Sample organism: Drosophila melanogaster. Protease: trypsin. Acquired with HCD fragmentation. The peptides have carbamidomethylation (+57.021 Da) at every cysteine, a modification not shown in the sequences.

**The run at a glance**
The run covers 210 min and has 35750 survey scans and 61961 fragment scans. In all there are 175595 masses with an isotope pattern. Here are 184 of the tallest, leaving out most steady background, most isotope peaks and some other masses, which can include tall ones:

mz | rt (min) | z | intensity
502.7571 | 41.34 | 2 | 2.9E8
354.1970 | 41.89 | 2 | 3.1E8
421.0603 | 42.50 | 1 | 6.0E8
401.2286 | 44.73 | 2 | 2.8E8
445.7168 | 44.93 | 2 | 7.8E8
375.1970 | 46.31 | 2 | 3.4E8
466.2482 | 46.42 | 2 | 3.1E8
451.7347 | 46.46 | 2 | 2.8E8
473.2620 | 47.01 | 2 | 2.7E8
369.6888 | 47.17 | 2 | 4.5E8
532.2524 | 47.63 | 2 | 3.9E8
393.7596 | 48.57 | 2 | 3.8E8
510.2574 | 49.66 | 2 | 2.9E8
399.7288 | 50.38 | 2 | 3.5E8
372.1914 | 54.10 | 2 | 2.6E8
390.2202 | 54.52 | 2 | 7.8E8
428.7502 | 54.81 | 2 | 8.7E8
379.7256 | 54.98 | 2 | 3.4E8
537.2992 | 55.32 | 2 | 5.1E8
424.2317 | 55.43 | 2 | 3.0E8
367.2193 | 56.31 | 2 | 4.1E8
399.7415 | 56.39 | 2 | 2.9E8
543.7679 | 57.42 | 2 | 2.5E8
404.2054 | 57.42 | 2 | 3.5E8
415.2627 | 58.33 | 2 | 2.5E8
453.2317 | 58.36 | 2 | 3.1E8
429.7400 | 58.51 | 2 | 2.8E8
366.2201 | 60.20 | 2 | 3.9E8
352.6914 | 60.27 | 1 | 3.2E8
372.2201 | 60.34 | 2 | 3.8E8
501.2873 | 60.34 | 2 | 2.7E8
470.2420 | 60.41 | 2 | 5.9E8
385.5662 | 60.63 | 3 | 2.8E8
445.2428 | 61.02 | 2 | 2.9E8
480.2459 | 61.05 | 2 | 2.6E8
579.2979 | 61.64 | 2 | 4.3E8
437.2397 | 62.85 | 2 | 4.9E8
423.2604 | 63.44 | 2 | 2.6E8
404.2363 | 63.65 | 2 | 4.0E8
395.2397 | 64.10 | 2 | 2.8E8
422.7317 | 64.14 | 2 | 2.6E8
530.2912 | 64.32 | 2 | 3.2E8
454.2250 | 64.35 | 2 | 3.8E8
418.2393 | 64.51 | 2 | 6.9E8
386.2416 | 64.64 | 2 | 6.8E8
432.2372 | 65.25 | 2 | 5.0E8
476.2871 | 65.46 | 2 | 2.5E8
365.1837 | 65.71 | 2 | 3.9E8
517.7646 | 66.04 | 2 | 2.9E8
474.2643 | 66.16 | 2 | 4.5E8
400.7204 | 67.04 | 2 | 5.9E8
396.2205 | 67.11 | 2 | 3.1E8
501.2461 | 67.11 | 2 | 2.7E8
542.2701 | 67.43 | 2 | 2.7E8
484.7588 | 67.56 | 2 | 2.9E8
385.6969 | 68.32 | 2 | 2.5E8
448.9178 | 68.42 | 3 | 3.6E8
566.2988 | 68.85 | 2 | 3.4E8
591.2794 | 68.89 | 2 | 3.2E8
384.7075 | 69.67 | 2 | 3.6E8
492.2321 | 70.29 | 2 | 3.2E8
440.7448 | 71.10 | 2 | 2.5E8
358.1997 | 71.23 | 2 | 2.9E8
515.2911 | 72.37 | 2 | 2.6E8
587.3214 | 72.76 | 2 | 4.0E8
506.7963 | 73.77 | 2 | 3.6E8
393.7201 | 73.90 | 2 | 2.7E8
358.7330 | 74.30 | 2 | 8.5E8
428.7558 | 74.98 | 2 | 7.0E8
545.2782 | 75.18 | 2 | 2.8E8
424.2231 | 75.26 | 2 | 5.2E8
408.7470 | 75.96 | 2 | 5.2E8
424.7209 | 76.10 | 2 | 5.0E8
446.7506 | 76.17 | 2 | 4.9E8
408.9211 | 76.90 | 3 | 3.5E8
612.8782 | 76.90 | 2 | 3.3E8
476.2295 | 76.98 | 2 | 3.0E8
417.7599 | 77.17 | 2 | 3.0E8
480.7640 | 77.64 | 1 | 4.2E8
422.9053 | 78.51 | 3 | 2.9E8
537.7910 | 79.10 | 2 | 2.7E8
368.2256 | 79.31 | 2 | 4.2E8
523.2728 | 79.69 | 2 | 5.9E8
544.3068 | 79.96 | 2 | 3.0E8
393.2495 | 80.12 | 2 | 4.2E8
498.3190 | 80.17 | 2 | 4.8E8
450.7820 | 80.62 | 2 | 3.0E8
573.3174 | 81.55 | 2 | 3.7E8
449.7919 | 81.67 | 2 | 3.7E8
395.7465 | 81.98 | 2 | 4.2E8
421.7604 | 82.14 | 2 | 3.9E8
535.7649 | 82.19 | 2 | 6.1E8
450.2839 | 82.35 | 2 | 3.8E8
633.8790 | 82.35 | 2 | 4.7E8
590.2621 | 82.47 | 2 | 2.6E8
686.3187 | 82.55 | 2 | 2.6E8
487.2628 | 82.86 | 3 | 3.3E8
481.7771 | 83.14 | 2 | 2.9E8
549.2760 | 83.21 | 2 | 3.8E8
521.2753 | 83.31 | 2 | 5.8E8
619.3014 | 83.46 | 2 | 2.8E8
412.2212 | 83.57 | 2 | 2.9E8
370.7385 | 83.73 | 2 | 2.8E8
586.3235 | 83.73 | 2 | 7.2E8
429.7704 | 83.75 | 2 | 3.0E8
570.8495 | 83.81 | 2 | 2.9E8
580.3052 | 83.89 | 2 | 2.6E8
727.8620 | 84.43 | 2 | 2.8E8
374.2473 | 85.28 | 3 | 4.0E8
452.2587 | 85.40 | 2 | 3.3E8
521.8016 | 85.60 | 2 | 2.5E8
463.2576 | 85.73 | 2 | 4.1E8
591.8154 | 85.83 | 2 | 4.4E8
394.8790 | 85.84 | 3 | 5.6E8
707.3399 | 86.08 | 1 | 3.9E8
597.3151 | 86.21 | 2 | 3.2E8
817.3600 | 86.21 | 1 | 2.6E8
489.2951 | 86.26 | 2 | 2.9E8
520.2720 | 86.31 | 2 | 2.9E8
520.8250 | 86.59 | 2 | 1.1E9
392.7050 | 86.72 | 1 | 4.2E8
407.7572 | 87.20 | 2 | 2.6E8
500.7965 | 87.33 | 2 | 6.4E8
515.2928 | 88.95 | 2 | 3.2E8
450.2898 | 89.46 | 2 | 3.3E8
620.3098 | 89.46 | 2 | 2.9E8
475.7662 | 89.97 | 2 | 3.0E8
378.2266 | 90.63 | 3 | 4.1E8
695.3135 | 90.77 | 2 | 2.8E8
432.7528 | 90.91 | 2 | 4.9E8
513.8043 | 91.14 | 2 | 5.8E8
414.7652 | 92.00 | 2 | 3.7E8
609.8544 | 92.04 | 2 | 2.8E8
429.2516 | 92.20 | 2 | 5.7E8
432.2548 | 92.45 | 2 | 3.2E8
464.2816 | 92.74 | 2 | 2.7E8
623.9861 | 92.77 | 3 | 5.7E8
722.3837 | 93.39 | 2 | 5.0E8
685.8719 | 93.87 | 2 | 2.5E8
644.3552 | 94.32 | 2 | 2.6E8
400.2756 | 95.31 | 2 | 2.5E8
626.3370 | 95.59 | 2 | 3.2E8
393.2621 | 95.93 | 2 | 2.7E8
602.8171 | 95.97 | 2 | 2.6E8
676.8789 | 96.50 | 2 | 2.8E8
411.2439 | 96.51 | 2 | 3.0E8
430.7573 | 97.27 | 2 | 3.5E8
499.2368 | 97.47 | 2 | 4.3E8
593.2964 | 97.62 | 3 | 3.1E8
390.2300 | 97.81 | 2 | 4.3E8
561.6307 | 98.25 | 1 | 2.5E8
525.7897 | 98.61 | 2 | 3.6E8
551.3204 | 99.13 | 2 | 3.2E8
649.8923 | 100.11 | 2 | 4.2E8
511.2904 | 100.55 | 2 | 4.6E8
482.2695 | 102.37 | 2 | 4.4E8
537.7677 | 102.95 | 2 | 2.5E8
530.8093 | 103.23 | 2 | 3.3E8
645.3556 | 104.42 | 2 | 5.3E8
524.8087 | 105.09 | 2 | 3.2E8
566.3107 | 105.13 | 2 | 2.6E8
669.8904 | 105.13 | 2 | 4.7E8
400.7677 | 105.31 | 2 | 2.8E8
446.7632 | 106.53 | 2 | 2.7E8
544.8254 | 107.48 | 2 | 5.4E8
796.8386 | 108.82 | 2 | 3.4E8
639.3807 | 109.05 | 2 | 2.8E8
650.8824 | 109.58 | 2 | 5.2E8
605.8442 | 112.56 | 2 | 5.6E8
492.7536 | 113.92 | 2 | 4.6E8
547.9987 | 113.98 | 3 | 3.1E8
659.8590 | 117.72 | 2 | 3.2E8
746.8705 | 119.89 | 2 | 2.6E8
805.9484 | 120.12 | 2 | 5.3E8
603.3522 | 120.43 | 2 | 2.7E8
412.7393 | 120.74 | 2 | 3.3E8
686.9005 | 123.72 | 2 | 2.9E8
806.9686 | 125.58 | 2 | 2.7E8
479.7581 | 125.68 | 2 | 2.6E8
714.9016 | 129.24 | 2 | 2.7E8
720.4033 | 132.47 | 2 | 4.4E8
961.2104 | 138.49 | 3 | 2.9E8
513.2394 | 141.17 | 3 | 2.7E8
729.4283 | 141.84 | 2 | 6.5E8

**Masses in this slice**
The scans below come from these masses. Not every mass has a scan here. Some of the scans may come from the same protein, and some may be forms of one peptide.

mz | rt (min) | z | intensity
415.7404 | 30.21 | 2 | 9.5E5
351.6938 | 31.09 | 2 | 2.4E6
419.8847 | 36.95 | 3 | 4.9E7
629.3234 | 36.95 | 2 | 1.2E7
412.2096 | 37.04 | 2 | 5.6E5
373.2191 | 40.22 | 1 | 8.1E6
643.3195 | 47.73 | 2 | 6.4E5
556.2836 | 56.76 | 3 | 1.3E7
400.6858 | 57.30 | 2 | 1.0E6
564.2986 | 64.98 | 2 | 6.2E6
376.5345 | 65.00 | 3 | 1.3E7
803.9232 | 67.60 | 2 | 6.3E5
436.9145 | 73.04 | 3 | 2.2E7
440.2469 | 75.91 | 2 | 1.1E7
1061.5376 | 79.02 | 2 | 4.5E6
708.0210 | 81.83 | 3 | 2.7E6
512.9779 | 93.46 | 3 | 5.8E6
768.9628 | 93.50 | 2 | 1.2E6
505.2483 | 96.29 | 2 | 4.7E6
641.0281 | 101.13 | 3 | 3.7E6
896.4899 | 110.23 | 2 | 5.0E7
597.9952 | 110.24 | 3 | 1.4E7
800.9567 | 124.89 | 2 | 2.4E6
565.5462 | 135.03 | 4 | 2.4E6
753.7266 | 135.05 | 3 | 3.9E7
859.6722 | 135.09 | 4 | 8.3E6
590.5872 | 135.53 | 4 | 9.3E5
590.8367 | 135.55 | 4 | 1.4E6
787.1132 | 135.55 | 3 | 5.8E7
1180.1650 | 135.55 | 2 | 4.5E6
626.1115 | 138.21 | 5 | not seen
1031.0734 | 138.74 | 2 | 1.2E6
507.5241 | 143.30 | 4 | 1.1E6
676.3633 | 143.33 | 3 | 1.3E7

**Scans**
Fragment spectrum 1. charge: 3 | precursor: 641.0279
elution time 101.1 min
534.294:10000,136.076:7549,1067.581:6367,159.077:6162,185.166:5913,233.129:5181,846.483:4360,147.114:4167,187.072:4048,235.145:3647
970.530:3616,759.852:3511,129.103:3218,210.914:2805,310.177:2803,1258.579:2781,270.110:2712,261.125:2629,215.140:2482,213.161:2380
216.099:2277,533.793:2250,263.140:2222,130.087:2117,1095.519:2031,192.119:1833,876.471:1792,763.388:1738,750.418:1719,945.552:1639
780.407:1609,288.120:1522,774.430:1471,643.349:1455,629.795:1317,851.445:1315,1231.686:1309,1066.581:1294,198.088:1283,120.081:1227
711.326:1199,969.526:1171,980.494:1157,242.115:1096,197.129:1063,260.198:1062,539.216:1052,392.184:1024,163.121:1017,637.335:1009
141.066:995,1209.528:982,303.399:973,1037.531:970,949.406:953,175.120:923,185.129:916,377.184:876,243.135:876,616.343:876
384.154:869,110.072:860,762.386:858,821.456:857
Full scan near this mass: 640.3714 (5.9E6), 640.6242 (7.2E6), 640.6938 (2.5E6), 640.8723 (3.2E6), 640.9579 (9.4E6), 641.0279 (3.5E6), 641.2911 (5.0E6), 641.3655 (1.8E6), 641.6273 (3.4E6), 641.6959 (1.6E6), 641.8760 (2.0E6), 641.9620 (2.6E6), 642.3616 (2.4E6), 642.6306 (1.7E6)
Peak assignments: y1-H2O 129.103, y1-NH3 130.087, immonium Y 136.076, y1 147.114, internal GGT-H2O 198.088, internal GGT 216.099, a2 235.145, b2 263.140, b3 392.184, y13++ 616.343, y8 846.483, y9 945.552, y13 1231.686
Suggested sequence: VYELALGGTAVGTGLNTRK at M+1
ID confidence: high, 90%
Also possible: nothing close
Protein: fumarate hydratase (Fum1, Q8SXM1)

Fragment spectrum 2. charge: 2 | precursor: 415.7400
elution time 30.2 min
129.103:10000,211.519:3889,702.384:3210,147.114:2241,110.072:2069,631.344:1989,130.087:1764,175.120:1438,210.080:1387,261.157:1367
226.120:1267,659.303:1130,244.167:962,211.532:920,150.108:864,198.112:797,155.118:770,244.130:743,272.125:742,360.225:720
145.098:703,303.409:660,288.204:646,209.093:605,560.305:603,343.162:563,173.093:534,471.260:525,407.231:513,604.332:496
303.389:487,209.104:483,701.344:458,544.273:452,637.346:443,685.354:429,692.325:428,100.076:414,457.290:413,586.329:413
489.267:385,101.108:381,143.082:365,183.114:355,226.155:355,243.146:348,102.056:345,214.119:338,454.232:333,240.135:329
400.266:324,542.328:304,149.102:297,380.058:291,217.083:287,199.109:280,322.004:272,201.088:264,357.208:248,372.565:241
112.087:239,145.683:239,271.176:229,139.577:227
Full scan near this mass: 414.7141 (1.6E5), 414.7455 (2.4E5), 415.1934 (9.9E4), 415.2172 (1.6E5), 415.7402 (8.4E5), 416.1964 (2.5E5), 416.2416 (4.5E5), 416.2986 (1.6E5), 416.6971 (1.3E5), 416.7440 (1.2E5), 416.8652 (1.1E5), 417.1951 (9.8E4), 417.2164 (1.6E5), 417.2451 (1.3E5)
Peak assignments: a1 101.108, immonium E 102.056, y1-H2O 129.103, y1-NH3 130.087, y1 147.114, b2-NH3 183.114, internal AAA 214.119, y2-H2O 243.146, y2-NH3 244.130, y2 261.157, b3 271.176, internal AAE 272.125, internal EVN 343.162, y3 360.225, precursor-NH3++ 407.231, b5-NH3 454.232, b5 471.260, y4 489.267, y5 560.305, y6 631.344, y7-NH3 685.354, y7 702.384
Suggested sequence: KAAAEVNK
ID confidence: high, 90%
Also possible: nothing close
Protein: fumarate hydratase (Fum1, Q8SXM1)

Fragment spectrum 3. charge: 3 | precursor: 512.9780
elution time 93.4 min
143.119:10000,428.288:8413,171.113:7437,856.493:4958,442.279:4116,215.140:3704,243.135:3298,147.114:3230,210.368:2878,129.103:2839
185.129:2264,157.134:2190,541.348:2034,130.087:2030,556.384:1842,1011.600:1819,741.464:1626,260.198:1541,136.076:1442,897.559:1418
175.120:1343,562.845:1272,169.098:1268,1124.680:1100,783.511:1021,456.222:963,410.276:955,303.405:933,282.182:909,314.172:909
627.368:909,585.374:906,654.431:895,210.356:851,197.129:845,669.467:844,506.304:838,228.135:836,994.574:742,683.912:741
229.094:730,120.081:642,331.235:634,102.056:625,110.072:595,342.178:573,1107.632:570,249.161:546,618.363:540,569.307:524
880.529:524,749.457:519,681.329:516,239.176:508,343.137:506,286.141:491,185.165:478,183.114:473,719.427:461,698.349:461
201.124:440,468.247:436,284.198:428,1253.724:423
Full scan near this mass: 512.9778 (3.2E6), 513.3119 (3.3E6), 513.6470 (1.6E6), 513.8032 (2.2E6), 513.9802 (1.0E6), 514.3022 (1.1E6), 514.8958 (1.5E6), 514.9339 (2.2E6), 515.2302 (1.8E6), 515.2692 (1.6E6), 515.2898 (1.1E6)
Peak assignments: immonium E 102.056, y1-H2O 129.103, y1-NH3 130.087, a2 143.119, y1 147.114, internal AL-CO 157.134, internal PA 169.098, b2 171.113, internal AL 185.129, internal LE-CO 215.140, internal LN 228.135, internal NN 229.094, internal LE 243.135, y2 260.198, internal PAI 282.182, b3 284.198, internal ALE 314.172, y3 331.235, internal LNN 342.178, internal NNN 343.137, y4-H2O 410.276, y4 428.288, internal LNNN 456.222, y9++ 506.304, y5 556.384, y10++ 562.845, y11-H2O++ 618.363, y11++ 627.368, y6 669.467, y12++ 683.912, y13++ 719.427, y7 783.511, y8-NH3 880.529, y8 897.559, y9-NH3 994.574, y9 1011.600, y10 1124.680, y11 1253.724
Suggested sequence: VALELNNNLKPAIK
ID confidence: very high, 99%
Also possible: nothing close
Protein: fumarate hydratase (Fum1, Q8SXM1)

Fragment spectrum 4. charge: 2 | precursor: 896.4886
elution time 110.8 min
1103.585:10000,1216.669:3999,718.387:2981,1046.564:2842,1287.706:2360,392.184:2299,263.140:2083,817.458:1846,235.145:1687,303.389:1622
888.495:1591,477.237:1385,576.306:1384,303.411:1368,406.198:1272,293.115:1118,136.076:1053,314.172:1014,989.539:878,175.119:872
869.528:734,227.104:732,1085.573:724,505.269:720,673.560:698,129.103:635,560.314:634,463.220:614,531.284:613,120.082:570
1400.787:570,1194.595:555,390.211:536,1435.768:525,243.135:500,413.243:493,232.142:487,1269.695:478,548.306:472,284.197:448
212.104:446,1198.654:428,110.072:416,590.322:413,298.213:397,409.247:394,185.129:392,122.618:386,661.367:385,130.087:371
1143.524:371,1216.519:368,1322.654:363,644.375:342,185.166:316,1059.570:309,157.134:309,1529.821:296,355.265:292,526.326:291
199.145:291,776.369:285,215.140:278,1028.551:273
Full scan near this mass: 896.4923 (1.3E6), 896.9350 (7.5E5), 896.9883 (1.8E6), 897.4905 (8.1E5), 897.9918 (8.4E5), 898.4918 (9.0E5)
Peak assignments: immonium Y 136.076, internal LA-CO 157.134, y1 175.119, internal LA 185.129, internal EL-CO 215.140, a2 235.145, internal EL 243.135, b2 263.140, internal YE 293.115, internal LAL 298.213, internal ELA 314.172, y3 390.211, b3 392.184, internal YEL 406.198, internal YELA 477.237, b4 505.269, a5 548.306, y5 560.314, b5 576.306, y6 661.367, y7 718.387, y8 817.458, y9 888.495, y10 989.539, y11-H2O 1028.551, y11 1046.564, y12-H2O 1085.573, y12 1103.585, y13-H2O 1198.654, y13 1216.669, y14-H2O 1269.695, y14 1287.706, y15 1400.787, y16 1529.821
Suggested sequence: VYELALGGTAVGTGLNTR
ID confidence: very high, 99%
Also possible: nothing close
Protein: fumarate hydratase (Fum1, Q8SXM1)

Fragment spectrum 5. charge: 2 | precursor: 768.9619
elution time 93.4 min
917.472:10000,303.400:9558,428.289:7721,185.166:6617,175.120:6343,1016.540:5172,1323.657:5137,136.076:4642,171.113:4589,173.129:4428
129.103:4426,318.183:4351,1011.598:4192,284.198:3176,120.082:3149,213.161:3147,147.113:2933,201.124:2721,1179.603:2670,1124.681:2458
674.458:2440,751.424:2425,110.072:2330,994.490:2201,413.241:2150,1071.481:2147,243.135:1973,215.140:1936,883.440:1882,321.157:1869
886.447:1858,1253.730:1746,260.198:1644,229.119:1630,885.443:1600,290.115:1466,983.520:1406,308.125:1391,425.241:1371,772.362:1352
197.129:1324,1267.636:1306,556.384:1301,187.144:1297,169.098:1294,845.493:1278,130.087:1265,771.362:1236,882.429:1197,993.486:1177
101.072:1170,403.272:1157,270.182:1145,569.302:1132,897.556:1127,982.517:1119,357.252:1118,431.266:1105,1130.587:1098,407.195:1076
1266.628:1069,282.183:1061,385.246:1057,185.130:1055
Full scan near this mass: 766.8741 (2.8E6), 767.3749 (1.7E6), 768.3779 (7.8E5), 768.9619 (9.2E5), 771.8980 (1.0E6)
The same neutral mass as scan 3, at another charge and at about the same time. Recurring here: that scan's y1, y2, y4, y5, y8, y9, y10 and y11.
Peak assignments: y1-H2O 129.103, y1-NH3 130.087, y1 147.113, b2 171.113, y2 260.198, internal PAI 282.183, b3 284.198, a4 385.246, b4 413.241, y4 428.289, y5 556.384, y8 897.556, y9 1011.598, y10 1124.681, y11 1253.730
Suggested sequence: VALELNNNLKPAIK
ID confidence: very high, 99%
Also possible: nothing close
Protein: fumarate hydratase (Fum1, Q8SXM1)

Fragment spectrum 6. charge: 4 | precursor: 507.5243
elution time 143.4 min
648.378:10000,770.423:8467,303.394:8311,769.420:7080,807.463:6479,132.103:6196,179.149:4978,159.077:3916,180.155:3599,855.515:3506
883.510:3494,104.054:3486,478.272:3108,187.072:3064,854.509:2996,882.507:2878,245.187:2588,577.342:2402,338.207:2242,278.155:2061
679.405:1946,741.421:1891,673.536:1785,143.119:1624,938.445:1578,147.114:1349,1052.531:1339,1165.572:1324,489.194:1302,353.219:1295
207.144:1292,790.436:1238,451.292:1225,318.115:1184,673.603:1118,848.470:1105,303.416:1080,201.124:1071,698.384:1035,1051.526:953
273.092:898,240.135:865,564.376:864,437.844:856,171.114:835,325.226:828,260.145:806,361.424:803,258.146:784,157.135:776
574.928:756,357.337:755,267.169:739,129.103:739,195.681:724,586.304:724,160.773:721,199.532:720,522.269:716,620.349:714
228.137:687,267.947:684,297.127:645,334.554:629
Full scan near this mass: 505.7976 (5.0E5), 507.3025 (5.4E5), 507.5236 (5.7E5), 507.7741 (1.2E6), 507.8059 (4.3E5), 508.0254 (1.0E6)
Peak assignments: immonium M 104.054, y1-H2O 129.103, y1 147.114, a2 159.077, b2 187.072, internal AVS-H2O 240.135, internal AVS 258.146, y2-H2O 260.145, y2 278.155, b3 318.115, y4 478.272, y5 577.342, y6 648.378, b9 938.445, b10 1051.526, b11 1165.572
Suggested sequence: DAMVEVHGVLNTIAVSLMK
ID confidence: very high, 99%
Also possible: nothing close
Protein: fumarate hydratase (Fum1, Q8SXM1)

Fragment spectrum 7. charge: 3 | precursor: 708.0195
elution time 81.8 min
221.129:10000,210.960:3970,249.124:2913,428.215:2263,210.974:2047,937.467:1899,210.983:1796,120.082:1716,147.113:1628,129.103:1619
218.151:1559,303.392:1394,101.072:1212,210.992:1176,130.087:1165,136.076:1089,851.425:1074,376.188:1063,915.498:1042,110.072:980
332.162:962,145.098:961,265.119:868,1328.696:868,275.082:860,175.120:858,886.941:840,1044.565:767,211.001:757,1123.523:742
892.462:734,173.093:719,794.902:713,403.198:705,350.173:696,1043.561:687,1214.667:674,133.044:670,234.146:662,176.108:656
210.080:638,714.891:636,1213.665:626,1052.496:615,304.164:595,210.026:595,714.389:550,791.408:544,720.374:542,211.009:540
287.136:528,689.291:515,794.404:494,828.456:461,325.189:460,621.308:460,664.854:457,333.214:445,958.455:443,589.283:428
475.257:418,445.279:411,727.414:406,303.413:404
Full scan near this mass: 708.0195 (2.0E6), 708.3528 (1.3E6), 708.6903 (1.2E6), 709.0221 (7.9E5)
Peak assignments: immonium Q 101.072, immonium F 120.082, y1-H2O 129.103, y1-NH3 130.087, immonium C(cam) 133.044, internal TA-CO 145.098, y1 147.113, internal TA 173.093, y2 218.151, a2 221.129, b2 249.124, internal NC 275.082, internal TAN 287.136, b3-H2O 332.162, b3 350.173, b4-H2O 403.198, internal ENIA 428.215, y4 445.279, y12++ 664.854, y13++ 714.389, y13++ iso1 714.891, y14++ 794.404, y14++ iso1 794.902, y15++ 851.425, y16++ 886.941, y8 915.498, y17++ 937.467, y9 1043.561, y9 iso1 1044.565, y11 1213.665, y11 iso1 1214.667, y12 1328.696
Suggested sequence: TFTANCVN(+0.98)GIQANRENIAK
ID confidence: high, 95%
Also possible: nothing close
Protein: fumarate hydratase (Fum1, Q8SXM1)

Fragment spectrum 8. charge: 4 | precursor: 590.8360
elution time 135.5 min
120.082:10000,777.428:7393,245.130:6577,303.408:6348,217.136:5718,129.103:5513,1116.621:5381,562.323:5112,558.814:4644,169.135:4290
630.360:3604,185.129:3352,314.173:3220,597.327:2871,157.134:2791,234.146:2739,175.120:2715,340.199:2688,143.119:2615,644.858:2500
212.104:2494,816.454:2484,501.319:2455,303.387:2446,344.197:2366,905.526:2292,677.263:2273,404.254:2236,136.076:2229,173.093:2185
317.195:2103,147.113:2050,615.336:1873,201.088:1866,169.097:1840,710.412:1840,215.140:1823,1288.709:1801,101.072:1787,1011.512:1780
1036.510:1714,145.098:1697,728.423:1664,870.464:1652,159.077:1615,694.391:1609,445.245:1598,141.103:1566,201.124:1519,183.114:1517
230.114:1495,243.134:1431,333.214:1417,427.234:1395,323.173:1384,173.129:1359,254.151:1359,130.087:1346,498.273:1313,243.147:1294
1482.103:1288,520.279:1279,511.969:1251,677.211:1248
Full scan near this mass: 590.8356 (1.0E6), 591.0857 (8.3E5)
Peak assignments: immonium F 120.082, a2 157.134, y1 175.120, b2 185.129, b3 314.173, y3 317.195, internal PNK 340.199, internal PFV 344.197, internal SLPF 445.245, y5 501.319, y10++ 558.814, b6-H2O 597.327, b6 615.336, y6 630.360, y12++ 644.858, y13++ 694.391, b7-H2O 710.412, b7 728.423, y7 777.428, y15++ 816.454, y8 905.526, y10 1116.621, y12 1288.709
Suggested sequence: IAELTSLPFVTAPNKFEALAAR at M+1
ID confidence: very high, 99%
Also possible: nothing close
Protein: fumarate hydratase (Fum1, Q8SXM1)

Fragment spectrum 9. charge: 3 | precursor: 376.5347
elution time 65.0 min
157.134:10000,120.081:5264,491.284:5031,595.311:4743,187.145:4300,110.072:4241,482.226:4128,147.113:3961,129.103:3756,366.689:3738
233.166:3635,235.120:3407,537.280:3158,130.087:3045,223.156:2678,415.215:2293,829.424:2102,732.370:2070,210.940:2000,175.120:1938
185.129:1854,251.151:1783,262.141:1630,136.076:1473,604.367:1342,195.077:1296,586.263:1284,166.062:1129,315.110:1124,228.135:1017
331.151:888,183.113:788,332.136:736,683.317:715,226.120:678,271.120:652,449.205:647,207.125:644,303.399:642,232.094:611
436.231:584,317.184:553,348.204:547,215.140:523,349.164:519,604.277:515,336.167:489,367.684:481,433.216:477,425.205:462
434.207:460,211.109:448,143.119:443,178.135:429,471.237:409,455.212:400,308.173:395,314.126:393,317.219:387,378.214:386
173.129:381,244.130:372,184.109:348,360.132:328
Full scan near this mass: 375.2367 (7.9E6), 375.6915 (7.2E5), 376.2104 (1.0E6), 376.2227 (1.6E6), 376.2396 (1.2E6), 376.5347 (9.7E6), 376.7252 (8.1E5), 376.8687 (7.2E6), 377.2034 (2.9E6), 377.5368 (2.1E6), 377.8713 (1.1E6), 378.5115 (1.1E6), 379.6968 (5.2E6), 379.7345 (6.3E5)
Peak assignments: immonium H 110.072, y1-H2O 129.103, y1-NH3 130.087, immonium Y 136.076, y1 147.113, a2 157.134, b2 185.129, internal PH-CO 207.125, internal HI-CO 223.156, internal LN 228.135, internal PH 235.120, y2-H2O 244.130, internal HI 251.151, y2 262.141, internal HIG 308.173, internal PHI 348.204, internal NPH 349.164, y6++ 366.689, b4-H2O 378.214, y7++ 415.215, y3 425.205, internal IGYD 449.205, internal HIGY 471.237, y4 482.226, y5 595.311, internal PHIGYD 683.317, y6 732.370, y7 829.424
Suggested sequence: ALNPHIGYDK
ID confidence: very high, 99%
Also possible: nothing close
Protein: fumarate hydratase (Fum1, Q8SXM1)

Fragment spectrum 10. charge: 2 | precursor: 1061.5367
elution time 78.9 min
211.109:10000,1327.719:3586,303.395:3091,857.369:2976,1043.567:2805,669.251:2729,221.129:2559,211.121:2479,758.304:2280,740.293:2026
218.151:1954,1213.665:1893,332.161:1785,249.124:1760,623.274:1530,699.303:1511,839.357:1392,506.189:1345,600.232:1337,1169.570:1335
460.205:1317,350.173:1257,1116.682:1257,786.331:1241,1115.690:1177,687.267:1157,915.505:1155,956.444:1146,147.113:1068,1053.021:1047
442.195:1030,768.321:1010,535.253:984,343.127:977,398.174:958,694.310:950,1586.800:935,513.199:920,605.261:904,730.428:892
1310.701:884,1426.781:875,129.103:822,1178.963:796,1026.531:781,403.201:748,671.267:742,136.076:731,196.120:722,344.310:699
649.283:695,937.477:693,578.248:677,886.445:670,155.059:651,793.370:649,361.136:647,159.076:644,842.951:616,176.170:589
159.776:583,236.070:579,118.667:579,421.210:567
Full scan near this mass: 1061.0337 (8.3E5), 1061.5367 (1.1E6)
Peak assignments: y1-H2O 129.103, y1 147.113, y2 218.151, a2 221.129, b2 249.124, b3-H2O 332.161, b3 350.173, b4-H2O 403.201, b4 421.210, b5 535.253, y6 730.428, y16++ 886.445, y8 915.505, y9-NH3 1026.531, y9 1043.567, y11 1213.665, y12 1327.719, y13 1426.781, y14 1586.800
Suggested sequence: TFTANCVNGIQANRENIAK at M+1
ID confidence: very high, 99%
Also possible: nothing close
Protein: fumarate hydratase (Fum1, Q8SXM1)

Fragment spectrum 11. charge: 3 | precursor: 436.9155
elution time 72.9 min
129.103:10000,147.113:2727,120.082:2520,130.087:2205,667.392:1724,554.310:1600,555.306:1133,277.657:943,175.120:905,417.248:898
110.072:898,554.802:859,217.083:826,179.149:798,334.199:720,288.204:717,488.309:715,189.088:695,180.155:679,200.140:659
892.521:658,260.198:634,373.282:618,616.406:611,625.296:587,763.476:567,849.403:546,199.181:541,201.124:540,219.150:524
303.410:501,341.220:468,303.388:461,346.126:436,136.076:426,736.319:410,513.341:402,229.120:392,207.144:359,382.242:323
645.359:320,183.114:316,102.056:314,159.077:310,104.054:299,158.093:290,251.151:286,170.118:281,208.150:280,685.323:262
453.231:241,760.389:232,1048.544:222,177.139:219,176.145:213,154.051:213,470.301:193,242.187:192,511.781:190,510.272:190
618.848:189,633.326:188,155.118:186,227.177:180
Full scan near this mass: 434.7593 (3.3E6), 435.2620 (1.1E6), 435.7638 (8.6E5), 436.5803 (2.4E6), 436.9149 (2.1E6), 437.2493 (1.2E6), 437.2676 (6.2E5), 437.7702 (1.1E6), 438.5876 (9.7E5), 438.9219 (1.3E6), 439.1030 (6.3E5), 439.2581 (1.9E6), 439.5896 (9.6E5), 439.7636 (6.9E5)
Peak assignments: immonium E 102.056, immonium F 120.082, y1-H2O 129.103, y1-NH3 130.087, y1 147.113, b2-NH3 183.114, b2 200.140, y2-H2O 242.187, y2 260.198, internal SEE 346.126, y3 373.282, y6++ 382.242, y4-H2O 470.301, y4 488.309, y9++ 554.802, y9++ iso1 555.306, y5 616.406, y10++ 618.848, y6 763.476, y7 892.521, b9 1048.544
Suggested sequence: AKSEEFKDIIK at M+1
ID confidence: very high, 99%
Also possible: nothing close
Protein: fumarate hydratase (Fum1, Q8SXM1)

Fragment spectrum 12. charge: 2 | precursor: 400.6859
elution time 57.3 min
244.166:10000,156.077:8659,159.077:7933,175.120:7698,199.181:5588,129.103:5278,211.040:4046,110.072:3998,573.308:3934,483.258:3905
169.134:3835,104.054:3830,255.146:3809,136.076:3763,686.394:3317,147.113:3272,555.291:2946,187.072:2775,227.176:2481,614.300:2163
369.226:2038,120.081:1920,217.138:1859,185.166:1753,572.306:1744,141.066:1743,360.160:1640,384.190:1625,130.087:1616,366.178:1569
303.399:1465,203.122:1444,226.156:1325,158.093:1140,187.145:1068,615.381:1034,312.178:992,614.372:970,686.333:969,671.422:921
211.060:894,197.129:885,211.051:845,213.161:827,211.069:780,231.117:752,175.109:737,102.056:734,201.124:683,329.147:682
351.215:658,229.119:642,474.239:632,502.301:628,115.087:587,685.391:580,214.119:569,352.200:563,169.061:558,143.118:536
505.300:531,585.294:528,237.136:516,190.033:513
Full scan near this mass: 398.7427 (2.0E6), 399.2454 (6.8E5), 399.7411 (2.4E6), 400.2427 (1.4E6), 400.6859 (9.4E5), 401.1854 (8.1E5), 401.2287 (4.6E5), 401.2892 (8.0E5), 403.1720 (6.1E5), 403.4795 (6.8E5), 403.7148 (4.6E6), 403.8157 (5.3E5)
Peak assignments: immonium E 102.056, immonium M 104.054, immonium H 110.072, y1 156.077, a2 159.077, b2-H2O 169.061, b2 187.072, y2-H2O 237.136, y2 255.146, internal MVE 360.160, y3-H2O 366.178, y3 384.190, y4 483.258, y5 614.300
Suggested sequence: DAMVEVH
ID confidence: very high, 98%
Also possible: nothing close
Protein: fumarate hydratase (Fum1, Q8SXM1)

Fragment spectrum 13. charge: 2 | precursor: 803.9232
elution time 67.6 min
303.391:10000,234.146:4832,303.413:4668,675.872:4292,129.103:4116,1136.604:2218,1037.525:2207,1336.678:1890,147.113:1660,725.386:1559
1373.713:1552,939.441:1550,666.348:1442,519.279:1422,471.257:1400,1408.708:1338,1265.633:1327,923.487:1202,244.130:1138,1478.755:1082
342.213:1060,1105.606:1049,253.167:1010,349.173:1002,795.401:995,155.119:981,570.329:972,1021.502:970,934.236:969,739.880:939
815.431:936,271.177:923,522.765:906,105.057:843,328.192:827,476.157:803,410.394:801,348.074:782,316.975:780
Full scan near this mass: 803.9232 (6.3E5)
Against scan 2, this peptide measures about 776.37 Da heavier. The peaks in common include scan 2's b3, b5 and y1. Moved by the same mass: scan 2's y2 to 1037.525 (y9 here), y3 to 1136.604 (y10 here), y4 to 1265.633 (y11 here), y5 to 1336.678 (y12 here), y7 to 1478.755 (y14 here).
Peak assignments: y1-H2O 129.103, y1 147.113, y2 234.146, b3-H2O 253.167, b3 271.177, b4 342.213, y3 349.173, b5 471.257, y5 519.279, b6 570.329, y6 666.348, y14++ 739.880, y8 923.487, y9 1037.525, y10 1136.604, y11 1265.633, y12 1336.678, b13 1373.713, y14 1478.755
Suggested sequence: KAAAEVNKEFGLDSK
ID confidence: high, 90%
Also possible: nothing close
Protein: fumarate hydratase (Fum1, Q8SXM1)

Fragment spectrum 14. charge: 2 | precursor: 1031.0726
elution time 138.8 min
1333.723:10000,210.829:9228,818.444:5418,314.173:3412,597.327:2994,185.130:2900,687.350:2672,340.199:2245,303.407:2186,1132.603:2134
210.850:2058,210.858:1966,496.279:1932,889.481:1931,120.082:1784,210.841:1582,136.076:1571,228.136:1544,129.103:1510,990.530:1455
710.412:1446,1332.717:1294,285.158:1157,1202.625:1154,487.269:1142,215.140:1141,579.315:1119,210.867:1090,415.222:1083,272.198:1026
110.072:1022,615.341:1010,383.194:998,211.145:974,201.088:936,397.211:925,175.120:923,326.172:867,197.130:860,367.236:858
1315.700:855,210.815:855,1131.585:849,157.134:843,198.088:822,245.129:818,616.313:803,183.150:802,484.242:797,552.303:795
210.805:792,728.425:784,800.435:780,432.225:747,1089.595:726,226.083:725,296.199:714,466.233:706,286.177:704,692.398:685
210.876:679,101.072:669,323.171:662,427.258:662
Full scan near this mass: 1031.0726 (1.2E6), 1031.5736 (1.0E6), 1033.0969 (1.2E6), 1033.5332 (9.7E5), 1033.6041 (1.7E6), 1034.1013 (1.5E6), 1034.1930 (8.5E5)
Peak assignments: immonium F 120.082, a2 157.134, b2 185.130, a3 286.177, b3 314.173, internal PNK 340.199, internal AELT 415.222, b4 427.258, internal PNKF 487.269, b6-H2O 597.327, b6 615.341, internal PNKFE 616.313, internal PNKFEA 687.350, b7-H2O 710.412, b7 728.425, y7-H2O 800.435, y7 818.444, y8 889.481, y9 990.530, y10 1089.595, y12-H2O 1315.700, y12 1333.723
Suggested sequence: IAELTSLPFVTAPNKFEAL
ID confidence: very high, 99%
Also possible: nothing close
Protein: fumarate hydratase (Fum1, Q8SXM1)

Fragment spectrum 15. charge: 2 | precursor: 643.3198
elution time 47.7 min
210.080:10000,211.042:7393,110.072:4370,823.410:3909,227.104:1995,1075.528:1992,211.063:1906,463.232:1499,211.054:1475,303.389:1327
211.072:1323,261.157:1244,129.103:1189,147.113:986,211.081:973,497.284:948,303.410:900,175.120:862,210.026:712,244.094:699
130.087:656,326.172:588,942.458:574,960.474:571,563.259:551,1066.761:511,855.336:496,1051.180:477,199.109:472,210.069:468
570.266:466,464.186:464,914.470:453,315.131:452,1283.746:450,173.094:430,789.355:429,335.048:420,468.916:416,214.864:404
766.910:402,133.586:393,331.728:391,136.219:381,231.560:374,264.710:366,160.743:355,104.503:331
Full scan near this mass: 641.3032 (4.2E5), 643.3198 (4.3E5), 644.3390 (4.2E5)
Peak assignments: immonium H 110.072, y1-H2O 129.103, y1-NH3 130.087, y1 147.113, a2 199.109, b2 227.104, y2 261.157, b3 326.172, b4 463.232, y4 497.284, internal PNDHV 563.259, b10++ 570.266, b7 789.355, y7 823.410, y8-H2O 942.458, y8 960.474
Suggested sequence: (+27.99)-TPVHPNDHVNK
ID confidence: high, 85%
Also possible: nothing close
Protein: fumarate hydratase (Fum1, Q8SXM1)

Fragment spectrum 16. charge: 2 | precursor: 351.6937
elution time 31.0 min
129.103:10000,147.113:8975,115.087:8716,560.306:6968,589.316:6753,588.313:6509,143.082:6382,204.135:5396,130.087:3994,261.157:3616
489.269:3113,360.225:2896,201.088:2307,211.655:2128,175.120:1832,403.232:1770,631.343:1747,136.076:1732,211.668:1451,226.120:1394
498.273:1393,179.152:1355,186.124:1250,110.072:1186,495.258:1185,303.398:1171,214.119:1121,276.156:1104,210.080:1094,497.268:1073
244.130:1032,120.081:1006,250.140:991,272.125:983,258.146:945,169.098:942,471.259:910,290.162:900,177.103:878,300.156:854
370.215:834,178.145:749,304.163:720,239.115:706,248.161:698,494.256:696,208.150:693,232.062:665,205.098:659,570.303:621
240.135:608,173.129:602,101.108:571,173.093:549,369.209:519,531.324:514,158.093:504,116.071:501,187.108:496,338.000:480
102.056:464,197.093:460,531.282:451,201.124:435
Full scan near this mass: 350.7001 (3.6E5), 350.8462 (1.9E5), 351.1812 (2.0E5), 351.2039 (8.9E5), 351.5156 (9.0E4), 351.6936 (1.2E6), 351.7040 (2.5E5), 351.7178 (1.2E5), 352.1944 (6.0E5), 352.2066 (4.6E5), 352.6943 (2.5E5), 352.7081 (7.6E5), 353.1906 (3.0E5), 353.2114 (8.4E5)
Compared with scan 2, this peptide measures about 128.09 Da lighter. The peaks in common include scan 2's y1, y2, y3, y4, y5 and y6. Moved by the same mass: scan 2's b3 to 143.082 (b2 here).
Peak assignments: immonium K 101.108, immonium E 102.056, a2 115.087, y1-H2O 129.103, y1-NH3 130.087, b2 143.082, y1 147.113, internal AE-CO 173.093, a3 186.124, internal AE 201.088, b3 214.119, y2-NH3 244.130, y2 261.157, internal AAE 272.125, internal AEV 300.156, y3 360.225, y4-H2O 471.259, y4 489.269, y5 560.306, y6 631.343
Suggested sequence: AAAEVNK
ID confidence: high, 95%
Also possible: nothing close
Protein: fumarate hydratase (Fum1, Q8SXM1)

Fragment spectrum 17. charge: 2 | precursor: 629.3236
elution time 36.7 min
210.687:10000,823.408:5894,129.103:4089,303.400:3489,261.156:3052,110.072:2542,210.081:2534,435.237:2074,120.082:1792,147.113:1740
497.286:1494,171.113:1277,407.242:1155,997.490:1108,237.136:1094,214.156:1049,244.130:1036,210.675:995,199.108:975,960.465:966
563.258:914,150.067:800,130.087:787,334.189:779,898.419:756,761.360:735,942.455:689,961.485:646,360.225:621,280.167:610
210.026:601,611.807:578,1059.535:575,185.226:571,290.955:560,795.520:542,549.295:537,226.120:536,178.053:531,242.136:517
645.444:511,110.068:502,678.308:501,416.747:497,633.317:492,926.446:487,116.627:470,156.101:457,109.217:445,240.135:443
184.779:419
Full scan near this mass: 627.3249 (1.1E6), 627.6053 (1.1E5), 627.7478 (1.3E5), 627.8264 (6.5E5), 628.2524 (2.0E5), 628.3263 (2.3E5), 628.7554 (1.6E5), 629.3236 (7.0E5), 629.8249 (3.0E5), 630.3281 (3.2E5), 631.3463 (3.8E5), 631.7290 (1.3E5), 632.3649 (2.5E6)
Relative to scan 15, this peptide measures about 27.99 Da lighter. Shared peaks include scan 15's y1, y2, y4, y7 and y8. Moved by the same mass: that scan's b2 to 199.108, b4 to 435.237, b7 to 761.360.
Peak assignments: immonium H 110.072, y1-H2O 129.103, y1-NH3 130.087, y1 147.113, a2 171.113, b2 199.108, internal VH 237.136, y2-NH3 244.130, y2 261.156, b3-H2O 280.167, internal PVH 334.189, y3 360.225, a4 407.242, b4 435.237, y4 497.286, internal PNDHV 563.258, b7 761.360, y7 823.408, b8 898.419, y8-H2O 942.455, y8 960.465, b9 997.490, y9 1059.535
Suggested sequence: TPVHPNDHVNK
ID confidence: very high, 99%
Also possible: nothing close
Protein: fumarate hydratase (Fum1, Q8SXM1)

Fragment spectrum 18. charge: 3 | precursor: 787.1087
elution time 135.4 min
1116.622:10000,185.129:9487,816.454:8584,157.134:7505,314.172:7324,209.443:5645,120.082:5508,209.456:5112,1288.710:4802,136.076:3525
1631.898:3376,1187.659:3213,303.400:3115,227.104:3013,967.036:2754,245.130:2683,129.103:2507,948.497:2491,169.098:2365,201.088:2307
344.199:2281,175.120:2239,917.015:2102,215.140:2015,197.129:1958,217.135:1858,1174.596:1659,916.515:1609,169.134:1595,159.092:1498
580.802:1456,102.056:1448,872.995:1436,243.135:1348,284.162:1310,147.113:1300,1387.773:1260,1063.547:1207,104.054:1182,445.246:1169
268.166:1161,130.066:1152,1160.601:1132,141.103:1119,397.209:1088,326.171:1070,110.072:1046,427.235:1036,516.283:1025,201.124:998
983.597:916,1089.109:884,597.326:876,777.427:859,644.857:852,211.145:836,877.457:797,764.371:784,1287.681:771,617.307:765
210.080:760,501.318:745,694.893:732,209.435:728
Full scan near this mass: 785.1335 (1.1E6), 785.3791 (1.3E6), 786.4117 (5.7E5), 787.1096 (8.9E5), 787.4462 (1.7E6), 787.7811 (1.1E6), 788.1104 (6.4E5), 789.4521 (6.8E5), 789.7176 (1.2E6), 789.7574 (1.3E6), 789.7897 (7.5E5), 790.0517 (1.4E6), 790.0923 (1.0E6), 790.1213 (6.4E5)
Relative to scan 14, the neutral mass is about 298.17 Da heavier. Recurring here: that scan's b2 and b3. Moved by the same mass: scan 14's y7 to 1116.622 (y10 here), y8 to 1187.659 (y11 here), y9 to 1288.710 (y12 here), y10 to 1387.773 (y13 here), y12 to 1631.898 (y15 here).
Peak assignments: immonium E 102.056, immonium F 120.082, internal AP-CO 141.103, a2 157.134, internal AP 169.098, y1 175.120, b2 185.129, internal LT-H2O 197.129, internal AE 201.088, internal SL 201.124, internal LP 211.145, internal LT 215.140, internal PF-CO 217.135, internal EL 243.135, internal PF 245.130, b3 314.172, internal PFV 344.199, internal SLPF 445.246, y5 501.318, internal PFVTA 516.283, b6-H2O 597.326, y12++ 644.857, y7 777.427, y15++ 816.454, y16++ 872.995, y17++ 916.515, y17++ iso1 917.015, y18++ 967.036, y10 1116.622, y11 1187.659, y12 1288.710, y13 1387.773, y15 1631.898
Suggested sequence: IAELTSLPFVTAPNKFEALAAR
ID confidence: very high, 99%
Also possible: nothing close
Protein: fumarate hydratase (Fum1, Q8SXM1)

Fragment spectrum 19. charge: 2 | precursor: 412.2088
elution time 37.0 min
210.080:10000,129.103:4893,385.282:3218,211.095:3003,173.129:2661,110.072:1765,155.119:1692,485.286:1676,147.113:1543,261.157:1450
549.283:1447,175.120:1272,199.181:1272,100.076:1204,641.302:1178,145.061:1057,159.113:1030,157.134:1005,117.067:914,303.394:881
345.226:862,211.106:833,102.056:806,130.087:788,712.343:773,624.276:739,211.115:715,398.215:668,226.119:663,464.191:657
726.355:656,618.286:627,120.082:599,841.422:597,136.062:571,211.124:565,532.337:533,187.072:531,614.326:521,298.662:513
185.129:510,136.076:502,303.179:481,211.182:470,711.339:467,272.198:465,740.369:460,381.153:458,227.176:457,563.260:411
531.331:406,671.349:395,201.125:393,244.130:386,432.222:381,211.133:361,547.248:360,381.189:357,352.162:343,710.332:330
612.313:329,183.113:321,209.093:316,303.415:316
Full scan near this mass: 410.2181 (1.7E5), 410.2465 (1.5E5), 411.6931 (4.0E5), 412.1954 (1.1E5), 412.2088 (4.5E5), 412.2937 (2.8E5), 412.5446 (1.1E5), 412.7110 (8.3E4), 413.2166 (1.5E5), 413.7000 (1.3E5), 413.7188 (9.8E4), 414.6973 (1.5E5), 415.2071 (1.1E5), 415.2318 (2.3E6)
Against scan 17, this peptide measures about 434.23 Da lighter. Shared peaks include scan 17's y1 and y2. Shifted by that mass: scan 17's b8 to 464.191 (b4 here), b9 to 563.260 (b5 here).
Peak assignments: immonium H 110.072, y1-H2O 129.103, y1-NH3 130.087, y1 147.113, y2-NH3 244.130, y2 261.157, b4 464.191, b5 563.260, y5 612.313, y6 726.355
Suggested sequence: PNDHVNK
ID confidence: moderate, 80%
Also possible: nothing close
Protein: fumarate hydratase (Fum1, Q8SXM1), if the peptide is right

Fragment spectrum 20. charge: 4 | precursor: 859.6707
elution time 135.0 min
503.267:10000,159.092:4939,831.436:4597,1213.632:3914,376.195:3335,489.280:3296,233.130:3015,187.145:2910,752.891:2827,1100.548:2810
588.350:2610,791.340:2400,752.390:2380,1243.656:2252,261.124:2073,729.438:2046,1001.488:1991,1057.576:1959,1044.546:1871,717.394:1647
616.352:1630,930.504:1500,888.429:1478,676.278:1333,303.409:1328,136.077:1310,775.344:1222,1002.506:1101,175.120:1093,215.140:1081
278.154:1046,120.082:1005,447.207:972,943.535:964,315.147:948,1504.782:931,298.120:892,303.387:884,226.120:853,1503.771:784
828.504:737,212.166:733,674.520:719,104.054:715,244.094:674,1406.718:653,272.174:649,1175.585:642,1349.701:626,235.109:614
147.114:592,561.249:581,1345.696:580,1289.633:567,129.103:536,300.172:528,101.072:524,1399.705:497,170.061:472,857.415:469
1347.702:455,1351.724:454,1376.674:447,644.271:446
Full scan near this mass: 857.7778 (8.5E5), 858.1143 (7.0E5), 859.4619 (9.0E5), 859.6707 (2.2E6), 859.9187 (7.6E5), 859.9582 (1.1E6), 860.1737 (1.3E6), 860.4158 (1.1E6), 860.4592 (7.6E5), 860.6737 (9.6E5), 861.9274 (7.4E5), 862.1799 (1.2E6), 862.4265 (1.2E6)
Peak assignments: immonium Q 101.072, immonium M 104.054, immonium F 120.082, immonium Y 136.077, immonium W 159.092, y1 175.120, internal NE 244.094, internal IW 300.172, internal WQ 315.147, y3 376.195, y4 489.280, y5 588.350, b5 644.271, y6 717.394, b6 791.340, y7 831.436, y8 930.504, y9 1044.546, b9 1100.548, y10 1175.585, b10 1213.632, y11 1289.633, y12 1376.674, b11 1399.705
Suggested sequence: LYDDHFPLVIWQTGSGTQSNMNVNEVISNR at M+1
ID confidence: high, 95%
Also possible: nothing close
Protein: fumarate hydratase (Fum1, Q8SXM1)

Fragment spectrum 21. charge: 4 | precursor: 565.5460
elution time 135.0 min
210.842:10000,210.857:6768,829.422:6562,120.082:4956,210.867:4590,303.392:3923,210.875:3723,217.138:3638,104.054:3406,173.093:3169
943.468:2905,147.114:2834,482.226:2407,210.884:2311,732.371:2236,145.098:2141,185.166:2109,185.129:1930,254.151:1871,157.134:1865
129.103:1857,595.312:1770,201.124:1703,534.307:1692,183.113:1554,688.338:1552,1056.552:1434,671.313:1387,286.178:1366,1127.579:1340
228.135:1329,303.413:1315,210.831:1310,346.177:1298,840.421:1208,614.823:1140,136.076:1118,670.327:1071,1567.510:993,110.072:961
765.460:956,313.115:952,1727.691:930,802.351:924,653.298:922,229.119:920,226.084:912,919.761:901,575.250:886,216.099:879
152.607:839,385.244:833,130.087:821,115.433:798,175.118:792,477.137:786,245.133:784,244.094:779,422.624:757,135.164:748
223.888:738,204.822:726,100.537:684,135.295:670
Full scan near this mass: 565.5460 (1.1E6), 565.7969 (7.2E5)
Compared with scan 9, the neutral mass is about 1131.57 Da heavier. The peaks in common include that scan's y1, y4, y5, y6 and y7.
Peak assignments: immonium M 104.054, immonium H 110.072, y1-H2O 129.103, y1-NH3 130.087, immonium Y 136.076, y1 147.114, a2 217.138, b2 245.133, internal TAL 286.178, internal LVTA 385.244, y4 482.226, b5 575.250, y5 595.312, y11++ 614.823, b6-H2O 670.327, b6-NH3 671.313, b6 688.338, y6 732.371, b7-NH3 802.351, y7 829.422, y8 943.468, y9 1056.552
Suggested sequence: IMNESLMLVTALNPHIGYDK
ID confidence: very high, 99%
Also possible: nothing close
Protein: fumarate hydratase (Fum1, Q8SXM1)

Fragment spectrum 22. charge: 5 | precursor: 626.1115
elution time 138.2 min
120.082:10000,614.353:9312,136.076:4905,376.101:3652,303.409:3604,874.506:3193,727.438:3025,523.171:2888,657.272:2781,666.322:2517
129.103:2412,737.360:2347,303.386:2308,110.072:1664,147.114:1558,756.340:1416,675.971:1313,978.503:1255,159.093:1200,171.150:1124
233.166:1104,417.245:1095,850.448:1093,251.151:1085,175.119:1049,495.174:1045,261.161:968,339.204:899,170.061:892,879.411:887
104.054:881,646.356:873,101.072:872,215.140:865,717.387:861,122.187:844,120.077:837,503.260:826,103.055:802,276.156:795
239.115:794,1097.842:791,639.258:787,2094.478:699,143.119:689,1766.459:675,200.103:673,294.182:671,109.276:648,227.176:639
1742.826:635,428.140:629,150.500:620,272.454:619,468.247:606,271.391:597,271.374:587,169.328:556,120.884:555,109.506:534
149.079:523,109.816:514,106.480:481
Peak assignments: immonium Q 101.072, immonium M 104.054, immonium H 110.072, immonium F 120.082, immonium Y 136.076, y1 175.119, b2 239.115, y4 503.260, b6-H2O 639.258, b6 657.272, y5 666.322, y6 737.360, b7 756.340, y7 850.448, y8 978.503, y15-H2O 1742.826
Suggested sequence: THTMDAVPLTLGQEFSGYAQQLAYAQER at M+1
ID confidence: high, 90%
Also possible: nothing close
Protein: fumarate hydratase (Fum1, Q8SXM1)

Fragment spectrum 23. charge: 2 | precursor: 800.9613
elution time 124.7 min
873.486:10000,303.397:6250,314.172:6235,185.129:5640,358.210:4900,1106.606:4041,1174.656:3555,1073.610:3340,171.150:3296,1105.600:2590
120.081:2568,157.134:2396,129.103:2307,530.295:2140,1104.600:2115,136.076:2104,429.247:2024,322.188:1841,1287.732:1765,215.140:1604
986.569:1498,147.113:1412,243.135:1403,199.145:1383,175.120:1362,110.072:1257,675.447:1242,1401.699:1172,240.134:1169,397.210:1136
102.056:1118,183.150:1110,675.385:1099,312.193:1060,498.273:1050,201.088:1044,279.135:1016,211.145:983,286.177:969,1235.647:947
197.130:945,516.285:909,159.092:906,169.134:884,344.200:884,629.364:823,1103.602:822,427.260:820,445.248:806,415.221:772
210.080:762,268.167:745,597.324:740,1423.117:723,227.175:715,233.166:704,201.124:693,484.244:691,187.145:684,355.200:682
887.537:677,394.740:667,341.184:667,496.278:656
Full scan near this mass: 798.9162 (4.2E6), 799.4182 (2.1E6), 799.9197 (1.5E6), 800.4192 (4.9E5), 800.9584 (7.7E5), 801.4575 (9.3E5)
Relative to scan 14, this peptide measures about 460.22 Da lighter. Recurring here: scan 14's b2, b3 and b4. Moved by the same mass: scan 14's y8 to 429.247 (y4 here), y9 to 530.295 (y5 here), y10 to 629.364 (y6 here), y12 to 873.486 (y8 here).
Peak assignments: immonium E 102.056, immonium F 120.081, y1-H2O 129.103, y1 147.113, a2 157.134, internal LP-CO 183.150, b2 185.129, internal LT-CO 187.145, internal LT-H2O 197.130, internal AE 201.088, internal SL 201.124, internal LP 211.145, internal LT 215.140, internal EL 243.135, a3 286.177, b3 314.172, y3-NH3 341.184, internal PFV 344.200, y3 358.210, internal AELT 415.221, b4 427.260, y4 429.247, internal SLPF 445.248, internal PFVTA 516.285, y5 530.295, b6-H2O 597.324, y6 629.364, y8 873.486, y9 986.569, y10 1073.610, y11 1174.656, y12 1287.732
Suggested sequence: IAELTSLPFVTAPNK
ID confidence: high, 90%
Also possible: nothing close
Protein: fumarate hydratase (Fum1, Q8SXM1)

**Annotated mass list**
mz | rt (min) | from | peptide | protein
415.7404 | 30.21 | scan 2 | KAAAEVNK | Fum1
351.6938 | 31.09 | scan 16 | AAAEVNK | Fum1
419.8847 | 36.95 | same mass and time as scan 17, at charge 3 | TPVHPNDHVNK | Fum1
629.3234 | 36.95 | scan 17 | TPVHPNDHVNK | Fum1
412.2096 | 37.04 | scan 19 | PNDHVNK (uncertain) | Fum1, if the peptide is right
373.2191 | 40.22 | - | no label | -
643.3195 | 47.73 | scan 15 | (+27.99)-TPVHPNDHVNK | Fum1
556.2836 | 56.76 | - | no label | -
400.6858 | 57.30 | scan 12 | DAMVEVH | Fum1
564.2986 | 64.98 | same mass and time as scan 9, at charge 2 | ALNPHIGYDK | Fum1
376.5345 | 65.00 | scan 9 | ALNPHIGYDK | Fum1
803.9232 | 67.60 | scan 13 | KAAAEVNKEFGLDSK | Fum1
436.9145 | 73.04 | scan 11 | AKSEEFKDIIK at M+1 | Fum1
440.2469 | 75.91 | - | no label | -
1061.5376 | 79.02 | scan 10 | TFTANCVNGIQANRENIAK at M+1 | Fum1
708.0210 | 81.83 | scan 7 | TFTANCVN(+0.98)GIQANRENIAK | Fum1
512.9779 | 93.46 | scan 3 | VALELNNNLKPAIK | Fum1
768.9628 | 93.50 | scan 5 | VALELNNNLKPAIK | Fum1
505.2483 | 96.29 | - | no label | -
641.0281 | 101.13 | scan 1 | VYELALGGTAVGTGLNTRK at M+1 | Fum1
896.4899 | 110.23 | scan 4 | VYELALGGTAVGTGLNTR | Fum1
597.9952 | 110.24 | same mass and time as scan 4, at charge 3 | VYELALGGTAVGTGLNTR | Fum1
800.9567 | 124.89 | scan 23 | IAELTSLPFVTAPNK | Fum1
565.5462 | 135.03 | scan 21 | IMNESLMLVTALNPHIGYDK | Fum1
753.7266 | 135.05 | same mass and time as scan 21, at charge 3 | IMNESLMLVTALNPHIGYDK | Fum1
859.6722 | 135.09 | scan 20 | LYDDHFPLVIWQTGSGTQSNMNVNEVISNR at M+1 | Fum1
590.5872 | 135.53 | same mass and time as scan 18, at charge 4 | IAELTSLPFVTAPNKFEALAAR | Fum1
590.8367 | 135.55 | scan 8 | IAELTSLPFVTAPNKFEALAAR at M+1 | Fum1
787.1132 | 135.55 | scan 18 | IAELTSLPFVTAPNKFEALAAR | Fum1
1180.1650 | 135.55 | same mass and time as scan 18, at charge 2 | IAELTSLPFVTAPNKFEALAAR | Fum1
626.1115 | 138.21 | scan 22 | THTMDAVPLTLGQEFSGYAQQLAYAQER at M+1 | Fum1
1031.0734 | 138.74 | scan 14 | IAELTSLPFVTAPNKFEAL | Fum1
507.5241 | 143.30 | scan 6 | DAMVEVHGVLNTIAVSLMK | Fum1
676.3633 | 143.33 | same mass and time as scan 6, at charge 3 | DAMVEVHGVLNTIAVSLMK | Fum1

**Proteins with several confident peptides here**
- Scans 1, 2, 3, 4, 5, 6, 7, 8, 9, 10, 11, 12, 13, 14, 15, 16, 17, 18, 20, 21, 22 and 23: 18 peptides of fumarate hydratase (Fum1, Q8SXM1). These scans cover residues 85-99, 116-145, 158-168, 184-197, 205-215, 219-246, 254-272, 282-322 and 414-452 of its 495 residues. Scan 19 may belong here too.